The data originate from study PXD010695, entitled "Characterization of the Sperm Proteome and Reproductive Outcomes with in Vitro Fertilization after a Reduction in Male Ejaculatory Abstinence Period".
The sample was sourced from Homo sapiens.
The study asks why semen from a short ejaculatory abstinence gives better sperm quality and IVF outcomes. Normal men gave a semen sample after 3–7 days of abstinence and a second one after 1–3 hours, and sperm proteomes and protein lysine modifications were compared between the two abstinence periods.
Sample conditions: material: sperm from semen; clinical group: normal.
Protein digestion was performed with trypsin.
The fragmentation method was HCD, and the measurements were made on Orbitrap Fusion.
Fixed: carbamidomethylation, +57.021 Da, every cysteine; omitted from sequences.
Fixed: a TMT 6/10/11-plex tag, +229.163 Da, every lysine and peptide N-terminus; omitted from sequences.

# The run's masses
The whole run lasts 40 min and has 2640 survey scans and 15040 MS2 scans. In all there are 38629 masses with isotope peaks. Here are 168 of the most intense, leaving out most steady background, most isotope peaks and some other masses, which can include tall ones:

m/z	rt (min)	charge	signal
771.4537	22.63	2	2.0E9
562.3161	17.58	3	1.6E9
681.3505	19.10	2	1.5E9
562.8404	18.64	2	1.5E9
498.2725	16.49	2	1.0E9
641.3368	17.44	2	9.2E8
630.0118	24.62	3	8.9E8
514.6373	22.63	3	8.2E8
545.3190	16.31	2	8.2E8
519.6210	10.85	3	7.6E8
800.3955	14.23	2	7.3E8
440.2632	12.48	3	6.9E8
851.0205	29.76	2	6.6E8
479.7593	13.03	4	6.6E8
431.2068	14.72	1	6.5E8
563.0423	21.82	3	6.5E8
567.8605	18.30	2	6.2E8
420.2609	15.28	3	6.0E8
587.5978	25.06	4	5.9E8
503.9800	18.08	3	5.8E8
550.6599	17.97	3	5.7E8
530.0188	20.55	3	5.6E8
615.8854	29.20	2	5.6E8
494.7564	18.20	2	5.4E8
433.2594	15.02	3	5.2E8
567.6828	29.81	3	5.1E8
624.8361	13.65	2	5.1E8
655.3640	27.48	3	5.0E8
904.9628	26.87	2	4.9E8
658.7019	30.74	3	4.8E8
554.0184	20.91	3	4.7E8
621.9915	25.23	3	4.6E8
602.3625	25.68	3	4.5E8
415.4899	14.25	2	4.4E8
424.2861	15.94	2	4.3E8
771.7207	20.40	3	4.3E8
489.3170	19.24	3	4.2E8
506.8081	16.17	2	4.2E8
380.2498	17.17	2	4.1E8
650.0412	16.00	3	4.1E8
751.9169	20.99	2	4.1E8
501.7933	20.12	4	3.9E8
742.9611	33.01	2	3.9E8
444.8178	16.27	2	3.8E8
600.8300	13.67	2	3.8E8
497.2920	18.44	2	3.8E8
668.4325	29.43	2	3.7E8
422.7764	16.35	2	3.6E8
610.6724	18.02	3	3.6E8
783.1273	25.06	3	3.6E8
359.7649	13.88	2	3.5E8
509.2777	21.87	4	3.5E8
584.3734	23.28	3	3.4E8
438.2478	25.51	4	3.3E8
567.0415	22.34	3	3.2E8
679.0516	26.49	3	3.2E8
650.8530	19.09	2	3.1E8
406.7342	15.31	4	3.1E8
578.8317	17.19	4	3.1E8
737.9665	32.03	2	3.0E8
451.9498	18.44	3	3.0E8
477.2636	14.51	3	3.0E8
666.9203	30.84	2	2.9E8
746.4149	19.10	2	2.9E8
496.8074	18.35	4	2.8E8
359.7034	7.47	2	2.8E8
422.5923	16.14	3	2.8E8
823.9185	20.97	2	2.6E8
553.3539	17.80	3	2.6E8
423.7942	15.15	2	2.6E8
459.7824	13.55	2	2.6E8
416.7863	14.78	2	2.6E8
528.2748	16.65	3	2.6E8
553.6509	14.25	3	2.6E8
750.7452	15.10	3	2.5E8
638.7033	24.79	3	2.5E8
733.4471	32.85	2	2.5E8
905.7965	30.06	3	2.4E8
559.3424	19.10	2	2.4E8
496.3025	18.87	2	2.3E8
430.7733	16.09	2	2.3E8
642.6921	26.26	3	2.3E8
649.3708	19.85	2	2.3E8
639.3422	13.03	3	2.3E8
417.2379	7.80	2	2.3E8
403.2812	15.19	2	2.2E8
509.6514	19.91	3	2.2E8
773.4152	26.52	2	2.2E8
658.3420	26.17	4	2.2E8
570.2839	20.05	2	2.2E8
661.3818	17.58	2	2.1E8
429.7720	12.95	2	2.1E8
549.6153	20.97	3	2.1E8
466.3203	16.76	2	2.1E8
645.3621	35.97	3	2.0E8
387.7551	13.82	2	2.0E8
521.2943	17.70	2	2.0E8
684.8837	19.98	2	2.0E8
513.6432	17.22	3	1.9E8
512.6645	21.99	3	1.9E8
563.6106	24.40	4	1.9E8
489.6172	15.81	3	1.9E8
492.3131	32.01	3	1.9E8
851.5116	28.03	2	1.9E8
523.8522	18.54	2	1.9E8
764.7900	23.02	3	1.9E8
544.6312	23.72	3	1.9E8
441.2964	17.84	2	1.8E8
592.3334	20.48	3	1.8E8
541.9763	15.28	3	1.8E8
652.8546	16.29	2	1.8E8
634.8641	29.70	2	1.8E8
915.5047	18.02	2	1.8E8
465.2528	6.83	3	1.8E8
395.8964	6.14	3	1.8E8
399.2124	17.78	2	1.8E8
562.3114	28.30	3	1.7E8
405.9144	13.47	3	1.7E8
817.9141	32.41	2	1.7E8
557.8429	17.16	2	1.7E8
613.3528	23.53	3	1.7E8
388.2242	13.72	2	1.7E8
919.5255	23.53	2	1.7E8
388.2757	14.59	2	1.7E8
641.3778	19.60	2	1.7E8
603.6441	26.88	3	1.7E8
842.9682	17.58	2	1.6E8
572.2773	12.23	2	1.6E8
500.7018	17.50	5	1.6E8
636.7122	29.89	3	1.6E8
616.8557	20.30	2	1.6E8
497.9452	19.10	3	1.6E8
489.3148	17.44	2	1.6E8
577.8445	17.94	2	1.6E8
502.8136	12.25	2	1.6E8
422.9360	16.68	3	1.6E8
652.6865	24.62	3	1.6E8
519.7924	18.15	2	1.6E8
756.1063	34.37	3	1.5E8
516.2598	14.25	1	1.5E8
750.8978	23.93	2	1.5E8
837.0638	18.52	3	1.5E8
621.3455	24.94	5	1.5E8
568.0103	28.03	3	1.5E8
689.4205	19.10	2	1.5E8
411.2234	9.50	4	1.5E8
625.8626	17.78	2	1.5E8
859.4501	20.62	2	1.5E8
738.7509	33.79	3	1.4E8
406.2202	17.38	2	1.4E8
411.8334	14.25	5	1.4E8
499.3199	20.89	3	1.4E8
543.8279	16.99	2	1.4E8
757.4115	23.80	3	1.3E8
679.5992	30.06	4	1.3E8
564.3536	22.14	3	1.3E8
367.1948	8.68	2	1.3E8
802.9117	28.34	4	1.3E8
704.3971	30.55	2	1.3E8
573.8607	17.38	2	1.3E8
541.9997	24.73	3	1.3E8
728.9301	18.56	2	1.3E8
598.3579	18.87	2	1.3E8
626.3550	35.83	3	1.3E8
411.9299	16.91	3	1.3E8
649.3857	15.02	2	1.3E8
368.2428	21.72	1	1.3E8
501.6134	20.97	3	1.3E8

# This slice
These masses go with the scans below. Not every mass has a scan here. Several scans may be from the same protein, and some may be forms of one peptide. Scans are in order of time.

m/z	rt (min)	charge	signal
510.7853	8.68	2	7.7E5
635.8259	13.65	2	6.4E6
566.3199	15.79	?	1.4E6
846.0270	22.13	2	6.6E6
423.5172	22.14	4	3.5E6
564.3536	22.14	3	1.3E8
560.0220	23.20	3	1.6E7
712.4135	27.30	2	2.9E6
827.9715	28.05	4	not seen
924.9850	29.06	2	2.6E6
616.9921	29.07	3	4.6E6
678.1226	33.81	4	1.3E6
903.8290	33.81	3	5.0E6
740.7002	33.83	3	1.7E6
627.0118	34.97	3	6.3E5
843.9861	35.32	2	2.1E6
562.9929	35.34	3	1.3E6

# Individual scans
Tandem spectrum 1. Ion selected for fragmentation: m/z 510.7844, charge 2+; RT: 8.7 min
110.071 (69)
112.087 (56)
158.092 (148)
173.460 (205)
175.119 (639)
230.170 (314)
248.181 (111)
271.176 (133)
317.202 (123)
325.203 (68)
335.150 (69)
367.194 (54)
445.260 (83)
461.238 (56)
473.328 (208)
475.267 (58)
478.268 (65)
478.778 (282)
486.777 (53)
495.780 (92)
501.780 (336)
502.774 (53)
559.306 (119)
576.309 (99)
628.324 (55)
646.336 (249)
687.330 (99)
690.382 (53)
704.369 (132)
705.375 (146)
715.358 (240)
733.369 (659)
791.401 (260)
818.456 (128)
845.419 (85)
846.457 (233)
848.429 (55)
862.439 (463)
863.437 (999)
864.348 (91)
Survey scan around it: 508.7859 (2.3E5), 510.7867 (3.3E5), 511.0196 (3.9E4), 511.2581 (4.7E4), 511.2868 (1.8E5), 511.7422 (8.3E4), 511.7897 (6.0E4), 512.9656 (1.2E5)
Identified fragments:
y_1: 175.119
y_6: 576.309
y_7: 704.369
b_1: 317.202
b_2: 445.260
b_4: 559.306
b_5: 646.336
b_6: 733.369
b_7: 846.457
y_1-NH3: 158.092
y_2-NH3: 271.176
b_5-H2O: 628.324
b_6-H2O: 715.358
a_6: 705.375
a_7: 818.456
prec-H2O^2: 501.780
imm. R-NH3: 112.087
whole tag: 230.170
Likeliest peptide: SQGGSSLR
Assignment confidence: high, 99%

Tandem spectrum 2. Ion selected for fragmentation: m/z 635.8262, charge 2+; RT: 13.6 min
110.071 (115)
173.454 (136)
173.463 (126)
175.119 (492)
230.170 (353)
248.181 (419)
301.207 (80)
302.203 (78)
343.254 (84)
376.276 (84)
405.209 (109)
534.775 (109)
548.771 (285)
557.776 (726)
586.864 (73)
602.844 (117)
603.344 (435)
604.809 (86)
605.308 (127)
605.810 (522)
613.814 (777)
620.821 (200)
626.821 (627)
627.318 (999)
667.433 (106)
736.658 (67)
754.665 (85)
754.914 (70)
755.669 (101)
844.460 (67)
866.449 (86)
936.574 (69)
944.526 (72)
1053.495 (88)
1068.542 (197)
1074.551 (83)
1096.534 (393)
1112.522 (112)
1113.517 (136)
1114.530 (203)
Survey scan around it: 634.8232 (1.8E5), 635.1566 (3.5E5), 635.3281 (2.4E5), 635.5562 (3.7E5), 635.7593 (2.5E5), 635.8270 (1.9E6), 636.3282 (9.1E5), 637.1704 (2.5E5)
Identified fragments: nothing assigned
Likeliest peptide: no reliable match

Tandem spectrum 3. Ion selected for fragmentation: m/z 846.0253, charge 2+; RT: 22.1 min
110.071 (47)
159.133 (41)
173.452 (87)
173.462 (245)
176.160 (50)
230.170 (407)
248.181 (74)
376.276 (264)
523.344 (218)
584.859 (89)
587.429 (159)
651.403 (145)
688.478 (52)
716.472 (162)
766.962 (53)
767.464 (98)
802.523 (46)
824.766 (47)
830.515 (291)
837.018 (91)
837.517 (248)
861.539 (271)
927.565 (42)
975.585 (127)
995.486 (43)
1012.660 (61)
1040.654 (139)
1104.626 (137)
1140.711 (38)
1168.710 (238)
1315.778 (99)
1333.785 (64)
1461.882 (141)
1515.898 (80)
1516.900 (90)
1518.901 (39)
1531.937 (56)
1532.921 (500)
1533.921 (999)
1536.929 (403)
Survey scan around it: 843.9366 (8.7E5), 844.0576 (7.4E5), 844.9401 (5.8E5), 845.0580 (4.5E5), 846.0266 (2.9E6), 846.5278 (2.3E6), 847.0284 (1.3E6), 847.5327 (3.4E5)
Identified fragments:
y_1: 376.276
y_2: 523.344
y_3: 651.403
y_5: 861.539
y_6: 975.585
y_7: 1104.626
b_1: 587.429
b_2: 716.472
b_3: 830.515
b_4: 927.565
b_5: 1040.654
b_6: 1168.710
b_6^2: 584.859
b_7: 1315.778
a_2: 688.478
a_3: 802.523
a_5: 1012.660
a_6: 1140.711
prec-H2O^2: 837.018
prec-NH3^2: 837.517
whole tag: 230.170
Likeliest peptide: KENPLQFK
Assignment confidence: high, 99%

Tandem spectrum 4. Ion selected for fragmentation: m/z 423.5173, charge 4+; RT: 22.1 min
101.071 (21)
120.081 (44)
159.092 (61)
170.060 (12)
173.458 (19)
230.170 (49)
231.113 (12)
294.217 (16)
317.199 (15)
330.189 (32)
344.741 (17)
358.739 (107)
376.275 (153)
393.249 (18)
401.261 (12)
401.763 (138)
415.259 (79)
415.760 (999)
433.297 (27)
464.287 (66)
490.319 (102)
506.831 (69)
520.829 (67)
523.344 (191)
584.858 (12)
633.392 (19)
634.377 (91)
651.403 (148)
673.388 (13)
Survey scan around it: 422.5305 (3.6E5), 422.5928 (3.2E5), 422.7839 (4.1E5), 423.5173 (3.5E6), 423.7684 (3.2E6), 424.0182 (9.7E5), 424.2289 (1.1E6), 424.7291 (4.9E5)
The same neutral mass as scan 3, in a different charge state and at about the same time. The peaks in common include that scan's b_6^2, y_1, y_2 and y_3.
Identified fragments:
y_1: 376.275
y_2: 523.344
y_3: 651.403
b_1^2: 294.217
b_2^2: 358.739
b_3^2: 415.760
b_4^2: 464.287
b_5^2: 520.829
b_6^2: 584.858
y_3-H2O: 633.392
y_3-NH3: 634.377
imm. Q: 101.071
imm. F: 120.081
whole tag: 230.170
Likeliest peptide: KENPLQFK
Assignment confidence: high, 99%

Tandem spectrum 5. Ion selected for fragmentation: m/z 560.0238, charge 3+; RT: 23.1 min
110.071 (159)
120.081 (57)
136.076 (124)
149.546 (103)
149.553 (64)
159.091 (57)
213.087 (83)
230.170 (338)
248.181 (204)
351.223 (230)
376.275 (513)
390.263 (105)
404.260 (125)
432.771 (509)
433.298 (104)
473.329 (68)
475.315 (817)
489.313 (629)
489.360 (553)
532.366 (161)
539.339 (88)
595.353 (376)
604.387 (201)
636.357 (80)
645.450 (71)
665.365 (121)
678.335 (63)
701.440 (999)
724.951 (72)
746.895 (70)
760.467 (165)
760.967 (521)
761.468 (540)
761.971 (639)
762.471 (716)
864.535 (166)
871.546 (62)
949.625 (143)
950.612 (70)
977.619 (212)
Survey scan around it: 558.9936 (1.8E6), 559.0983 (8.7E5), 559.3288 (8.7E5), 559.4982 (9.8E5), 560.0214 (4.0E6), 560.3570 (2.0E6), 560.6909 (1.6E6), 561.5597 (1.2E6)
Identified fragments:
y_1: 376.275
y_2: 489.360
y_3: 604.387
y_4: 701.440
y_4^2: 351.223
y_6: 871.546
b_3^2: 404.260
b_4: 864.535
b_4^2: 432.771
b_5: 977.619
b_5^2: 489.313
b_7^2: 595.353
a_5: 949.625
internal PD: 213.087
imm. Y: 136.076
whole tag: 230.170
Likeliest peptide: KGYGIPDLK
Assignment confidence: high, 99%

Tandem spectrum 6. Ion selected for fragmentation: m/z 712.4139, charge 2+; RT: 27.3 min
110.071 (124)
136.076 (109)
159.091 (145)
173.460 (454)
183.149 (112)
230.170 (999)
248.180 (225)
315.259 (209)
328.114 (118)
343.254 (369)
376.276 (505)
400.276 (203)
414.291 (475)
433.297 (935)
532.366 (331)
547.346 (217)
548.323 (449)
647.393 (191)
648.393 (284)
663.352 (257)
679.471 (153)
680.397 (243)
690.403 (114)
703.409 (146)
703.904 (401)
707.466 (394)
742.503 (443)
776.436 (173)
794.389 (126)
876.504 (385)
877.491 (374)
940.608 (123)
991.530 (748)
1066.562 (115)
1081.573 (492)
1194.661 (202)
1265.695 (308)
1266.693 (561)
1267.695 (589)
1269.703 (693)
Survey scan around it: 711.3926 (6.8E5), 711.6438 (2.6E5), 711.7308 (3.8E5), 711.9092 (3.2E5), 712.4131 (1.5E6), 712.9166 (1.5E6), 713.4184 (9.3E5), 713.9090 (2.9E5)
Identified fragments:
y_1: 376.276
y_2: 433.297
y_3: 548.323
y_4: 663.352
y_5: 776.436
y_6: 877.491
y_8: 1081.573
b_1: 343.254
b_2: 400.276
b_3: 547.346
b_4: 648.393
b_6: 876.504
b_7: 991.530
a_1: 315.259
prec-H2O^2: 703.409
prec-NH3^2: 703.904
whole tag: 230.170
Likeliest peptide: LGFTIDN(deam)GK
Assignment confidence: high, 99%

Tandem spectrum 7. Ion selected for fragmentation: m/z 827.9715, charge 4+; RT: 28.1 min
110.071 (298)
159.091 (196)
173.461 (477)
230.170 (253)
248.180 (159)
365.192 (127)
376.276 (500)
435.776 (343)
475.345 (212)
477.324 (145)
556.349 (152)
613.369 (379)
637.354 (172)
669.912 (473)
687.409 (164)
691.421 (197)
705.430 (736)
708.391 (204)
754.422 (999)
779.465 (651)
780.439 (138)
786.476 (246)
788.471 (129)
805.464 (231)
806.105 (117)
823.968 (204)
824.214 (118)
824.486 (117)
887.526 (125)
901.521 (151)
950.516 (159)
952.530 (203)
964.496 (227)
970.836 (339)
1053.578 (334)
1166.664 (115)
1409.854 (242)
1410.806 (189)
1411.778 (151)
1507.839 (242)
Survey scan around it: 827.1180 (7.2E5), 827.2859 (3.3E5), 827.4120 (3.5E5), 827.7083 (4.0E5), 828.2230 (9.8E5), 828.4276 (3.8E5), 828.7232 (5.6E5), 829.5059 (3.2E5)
Identified fragments:
y_1: 376.276
y_2: 475.345
y_4: 691.421
y_5: 805.464
y_6: 952.530
y_7: 1053.578
y_8: 1166.664
y_11: 1507.839
y_11^2: 754.422
y_15^2: 950.516
b_4^2: 435.776
b_6^2: 556.349
b_7^2: 613.369
b_8^2: 669.912
b_9: 1409.854
b_9^2: 705.430
b_13^2: 901.521
b_12-NH3^2: 824.486
imm. H: 110.071
whole tag: 230.170
Likeliest peptide: KPADLQNLAPGTHPPFITFNSEVK
Assignment confidence: high, 99%

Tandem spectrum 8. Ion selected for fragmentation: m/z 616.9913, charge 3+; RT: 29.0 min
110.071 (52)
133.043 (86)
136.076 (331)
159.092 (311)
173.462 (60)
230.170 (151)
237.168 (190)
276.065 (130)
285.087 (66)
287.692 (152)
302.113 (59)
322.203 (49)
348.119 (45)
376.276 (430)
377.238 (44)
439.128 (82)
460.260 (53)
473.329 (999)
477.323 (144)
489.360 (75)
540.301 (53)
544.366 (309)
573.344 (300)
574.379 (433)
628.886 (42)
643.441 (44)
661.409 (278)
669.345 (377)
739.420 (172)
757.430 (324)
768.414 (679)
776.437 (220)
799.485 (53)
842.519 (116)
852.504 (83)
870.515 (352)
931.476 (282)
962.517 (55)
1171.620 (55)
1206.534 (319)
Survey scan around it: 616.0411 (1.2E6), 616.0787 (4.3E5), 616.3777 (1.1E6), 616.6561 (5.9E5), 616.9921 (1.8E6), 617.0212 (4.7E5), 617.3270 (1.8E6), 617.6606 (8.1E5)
Identified fragments:
y_1: 376.276
y_2: 473.329
y_2^2: 237.168
y_3: 544.366
b_1: 377.238
b_2: 540.301
b_3: 669.345
b_4: 768.414
b_5: 931.476
b_7: 1206.534
internal CD: 276.065
internal YCD: 439.128
imm. C(cam): 133.043
imm. Y: 136.076
whole tag: 230.170
Likeliest peptide: FYEVYCDVAPK
Assignment confidence: high, 99%

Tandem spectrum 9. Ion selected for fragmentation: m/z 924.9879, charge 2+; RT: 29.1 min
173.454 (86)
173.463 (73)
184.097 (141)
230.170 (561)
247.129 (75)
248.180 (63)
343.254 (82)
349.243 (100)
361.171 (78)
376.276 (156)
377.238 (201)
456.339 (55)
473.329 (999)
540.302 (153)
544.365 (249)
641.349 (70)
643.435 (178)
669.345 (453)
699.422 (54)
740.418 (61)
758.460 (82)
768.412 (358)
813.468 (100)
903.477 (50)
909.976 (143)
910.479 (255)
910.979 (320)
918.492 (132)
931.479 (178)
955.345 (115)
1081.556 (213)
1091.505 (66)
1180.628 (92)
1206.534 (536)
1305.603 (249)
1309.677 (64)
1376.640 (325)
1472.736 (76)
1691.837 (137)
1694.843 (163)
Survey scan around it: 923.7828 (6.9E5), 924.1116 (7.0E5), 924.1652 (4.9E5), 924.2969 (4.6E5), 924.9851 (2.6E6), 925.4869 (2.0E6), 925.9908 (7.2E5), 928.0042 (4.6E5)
The same neutral mass as scan 8, at another charge and at about the same time. Shared peaks include that scan's b_2, b_3, b_4, b_5, b_7, y_1, y_2 and y_3.
Identified fragments:
y_1: 376.276
y_2: 473.329
y_3: 544.365
y_4: 643.435
y_5: 758.460
y_6: 918.492
y_7: 1081.556
y_8: 1180.628
y_9: 1309.677
y_10: 1472.736
b_1: 377.238
b_2: 540.302
b_3: 669.345
b_4: 768.412
b_5: 931.479
b_6: 1091.505
b_7: 1206.534
b_8: 1305.603
b_9: 1376.640
a_1: 349.243
a_3: 641.349
a_4: 740.418
a_5: 903.477
whole tag: 230.170
Likeliest peptide: FYEVYCDVAPK
Assignment confidence: high, 99%

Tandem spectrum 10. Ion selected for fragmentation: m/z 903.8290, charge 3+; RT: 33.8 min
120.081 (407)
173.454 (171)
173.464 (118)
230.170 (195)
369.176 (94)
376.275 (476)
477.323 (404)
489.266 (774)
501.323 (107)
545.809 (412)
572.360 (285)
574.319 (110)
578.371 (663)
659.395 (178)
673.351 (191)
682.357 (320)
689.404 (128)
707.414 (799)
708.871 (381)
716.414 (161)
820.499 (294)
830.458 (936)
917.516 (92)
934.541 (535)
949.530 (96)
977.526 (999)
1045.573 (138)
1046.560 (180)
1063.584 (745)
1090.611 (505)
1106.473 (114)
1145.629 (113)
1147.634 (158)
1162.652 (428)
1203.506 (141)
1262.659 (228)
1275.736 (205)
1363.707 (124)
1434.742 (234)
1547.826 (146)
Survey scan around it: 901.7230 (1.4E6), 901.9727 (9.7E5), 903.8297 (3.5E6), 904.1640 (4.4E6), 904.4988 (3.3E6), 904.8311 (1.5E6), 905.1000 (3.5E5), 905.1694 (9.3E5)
Identified fragments:
y_1: 376.275
y_2: 477.323
y_3: 578.371
y_4: 707.414
y_5: 820.499
y_6: 934.541
y_7: 1063.584
y_8: 1162.652
y_9: 1275.736
b_3: 501.323
b_4: 572.360
b_5: 659.395
b_6: 716.414
b_7: 830.458
b_8: 977.526
b_9: 1090.611
b_10: 1147.634
b_11: 1262.659
b_12: 1363.707
b_13: 1434.742
b_14: 1547.826
y_4-H2O: 689.404
y_6-NH3: 917.516
y_7-H2O: 1045.573
y_7-NH3: 1046.560
y_8-NH3: 1145.629
a_8: 949.530
imm. F: 120.081
whole tag: 230.170
Likeliest peptide: LSAASGNFLGDTALVENLETTK
Assignment confidence: high, 99%

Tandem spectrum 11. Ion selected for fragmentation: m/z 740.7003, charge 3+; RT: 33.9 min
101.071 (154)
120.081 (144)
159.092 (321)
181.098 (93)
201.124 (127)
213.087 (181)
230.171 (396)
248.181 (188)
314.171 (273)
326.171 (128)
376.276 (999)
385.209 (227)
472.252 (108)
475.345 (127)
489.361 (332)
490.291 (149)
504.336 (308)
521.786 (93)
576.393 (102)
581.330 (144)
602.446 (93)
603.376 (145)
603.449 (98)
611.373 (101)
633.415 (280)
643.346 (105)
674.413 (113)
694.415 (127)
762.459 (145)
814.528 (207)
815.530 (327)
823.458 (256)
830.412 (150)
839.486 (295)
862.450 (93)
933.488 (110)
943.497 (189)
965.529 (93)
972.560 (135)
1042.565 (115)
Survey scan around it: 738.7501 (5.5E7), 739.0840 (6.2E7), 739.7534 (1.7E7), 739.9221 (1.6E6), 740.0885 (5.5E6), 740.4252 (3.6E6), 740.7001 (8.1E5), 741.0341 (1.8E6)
Identified fragments:
b_3: 581.330
b_4: 694.415
b_5: 823.458
imm. F: 120.081
whole tag: 230.171
Likeliest peptide: GFFIEPTVFSNVTDDM(ox)R
Assignment confidence: low, 60%
Alternative assignments: something unlisted - low, 40%

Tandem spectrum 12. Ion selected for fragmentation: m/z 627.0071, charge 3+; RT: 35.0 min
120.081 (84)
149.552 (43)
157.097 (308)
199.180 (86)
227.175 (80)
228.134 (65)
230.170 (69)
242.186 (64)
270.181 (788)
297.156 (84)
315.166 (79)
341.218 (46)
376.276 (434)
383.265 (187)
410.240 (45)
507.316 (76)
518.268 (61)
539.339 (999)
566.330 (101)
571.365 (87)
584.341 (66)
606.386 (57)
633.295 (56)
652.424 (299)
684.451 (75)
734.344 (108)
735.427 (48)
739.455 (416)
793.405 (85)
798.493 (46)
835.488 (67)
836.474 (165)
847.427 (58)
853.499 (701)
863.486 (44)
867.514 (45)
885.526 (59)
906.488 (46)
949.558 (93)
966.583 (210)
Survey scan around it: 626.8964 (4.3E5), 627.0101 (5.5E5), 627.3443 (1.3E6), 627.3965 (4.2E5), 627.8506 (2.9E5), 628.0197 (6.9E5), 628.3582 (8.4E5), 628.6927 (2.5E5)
Identified fragments:
y_5: 518.268
y_6: 633.295
y_7: 734.344
y_8: 847.427
b_3: 571.365
b_4: 684.451
b_5: 798.493
b_6: 885.526
b_6-H2O: 867.514
imm. F: 120.081
whole tag: 230.170
Likeliest peptide: LEVINSFLTDASQGR
Assignment confidence: fairly high, 90%

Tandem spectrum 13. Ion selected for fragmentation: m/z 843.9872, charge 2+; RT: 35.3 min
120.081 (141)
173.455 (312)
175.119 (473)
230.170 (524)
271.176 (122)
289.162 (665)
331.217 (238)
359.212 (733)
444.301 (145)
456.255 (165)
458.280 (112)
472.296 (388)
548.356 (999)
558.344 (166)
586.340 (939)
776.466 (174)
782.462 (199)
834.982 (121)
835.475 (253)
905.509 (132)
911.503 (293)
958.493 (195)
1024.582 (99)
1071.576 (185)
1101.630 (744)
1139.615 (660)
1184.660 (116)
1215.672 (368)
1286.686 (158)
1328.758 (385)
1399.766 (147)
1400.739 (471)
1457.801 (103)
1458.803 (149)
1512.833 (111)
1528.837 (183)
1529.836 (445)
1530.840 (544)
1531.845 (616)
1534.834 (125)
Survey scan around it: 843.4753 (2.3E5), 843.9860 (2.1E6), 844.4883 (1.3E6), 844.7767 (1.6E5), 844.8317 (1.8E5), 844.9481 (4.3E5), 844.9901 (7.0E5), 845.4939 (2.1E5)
Identified fragments:
y_1: 175.119
y_4: 548.356
y_6: 776.466
y_7: 905.509
y_9: 1101.630
y_10: 1215.672
y_11: 1328.758
b_1: 359.212
b_2: 472.296
b_3: 586.340
b_5: 782.462
b_6: 911.503
b_7: 1024.582
b_8: 1139.615
b_9: 1286.686
b_10: 1399.766
y_2-NH3: 271.176
a_1: 331.217
a_2: 444.301
a_3: 558.344
prec-H2O^2: 834.982
prec-NH3^2: 835.475
imm. F: 120.081
whole tag: 230.170
Likeliest peptide: ELNPVELDFLLR
Assignment confidence: high, 99%

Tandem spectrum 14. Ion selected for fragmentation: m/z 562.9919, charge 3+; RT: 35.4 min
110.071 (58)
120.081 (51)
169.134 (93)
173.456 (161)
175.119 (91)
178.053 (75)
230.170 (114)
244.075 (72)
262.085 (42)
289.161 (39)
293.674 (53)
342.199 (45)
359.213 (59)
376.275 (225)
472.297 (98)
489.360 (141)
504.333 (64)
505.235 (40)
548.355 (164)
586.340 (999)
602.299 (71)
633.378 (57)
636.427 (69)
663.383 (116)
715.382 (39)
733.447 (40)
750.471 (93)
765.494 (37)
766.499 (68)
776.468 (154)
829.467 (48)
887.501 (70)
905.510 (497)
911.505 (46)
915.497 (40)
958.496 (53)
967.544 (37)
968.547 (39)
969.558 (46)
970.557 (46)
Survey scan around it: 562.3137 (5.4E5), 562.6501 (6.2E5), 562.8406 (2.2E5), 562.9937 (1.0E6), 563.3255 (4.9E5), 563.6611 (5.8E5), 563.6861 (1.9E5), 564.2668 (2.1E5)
The same neutral mass as scan 13, at another charge and at about the same time. The peaks in common include scan 13's b_1, b_2, b_3, b_6, y_1, y_4, y_6 and y_7.
Identified fragments:
y_1: 175.119
y_4: 548.355
y_5: 663.383
y_6: 776.468
y_7: 905.510
b_1: 359.213
b_2: 472.297
b_3: 586.340
b_6: 911.505
y_7-H2O: 887.501
imm. F: 120.081
whole tag: 230.170
Likeliest peptide: ELNPVELDFLLR
Assignment confidence: high, 99%
Looks chimeric with: EQDLLSHEQK (3+, m/z 562.31): y_1 376.275, y_2 504.333, b_3 602.299, y_3 633.378, b_4 715.382, b_6 915.497, y_6 970.557

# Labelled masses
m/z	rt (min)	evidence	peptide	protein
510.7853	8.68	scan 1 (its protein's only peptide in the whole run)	SQGGSSLR	MAN2B1 (rests on one peptide)
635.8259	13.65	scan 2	unknown	-
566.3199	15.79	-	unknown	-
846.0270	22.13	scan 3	KENPLQFK	EZR (or a close relative)
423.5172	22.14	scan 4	KENPLQFK	EZR (or a close relative)
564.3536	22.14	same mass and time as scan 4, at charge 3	KENPLQFK	EZR (or a close relative)
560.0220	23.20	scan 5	KGYGIPDLK	DNAH17
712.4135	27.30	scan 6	LGFTIDN(deam)GK	DNAH17
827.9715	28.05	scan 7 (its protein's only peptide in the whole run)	KPADLQNLAPGTHPPFITFNSEVK	CLIC4 (rests on one peptide)
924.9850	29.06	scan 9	FYEVYCDVAPK	DNAH17
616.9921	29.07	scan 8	FYEVYCDVAPK	DNAH17
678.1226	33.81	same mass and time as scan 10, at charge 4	LSAASGNFLGDTALVENLETTK	DNAH17
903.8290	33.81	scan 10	LSAASGNFLGDTALVENLETTK	DNAH17
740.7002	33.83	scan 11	GFFIEPTVFSNVTDDM(ox)R (uncertain)	ALDH1A2, if the peptide is right
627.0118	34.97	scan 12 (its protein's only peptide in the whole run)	LEVINSFLTDASQGR	LRATD2 (rests on one peptide)
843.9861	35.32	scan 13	ELNPVELDFLLR	DNAH17
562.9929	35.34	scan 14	ELNPVELDFLLR	DNAH17

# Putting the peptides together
- Scans 5, 6, 8, 9, 10, 13 and 14: 5 peptides of Dynein axonemal heavy chain 17 (DNAH17, Q9UFH2). These scans cover residues 2829-2837, 3251-3261, 3603-3624, 3744-3755 and 3896-3904 of its 4462 residues.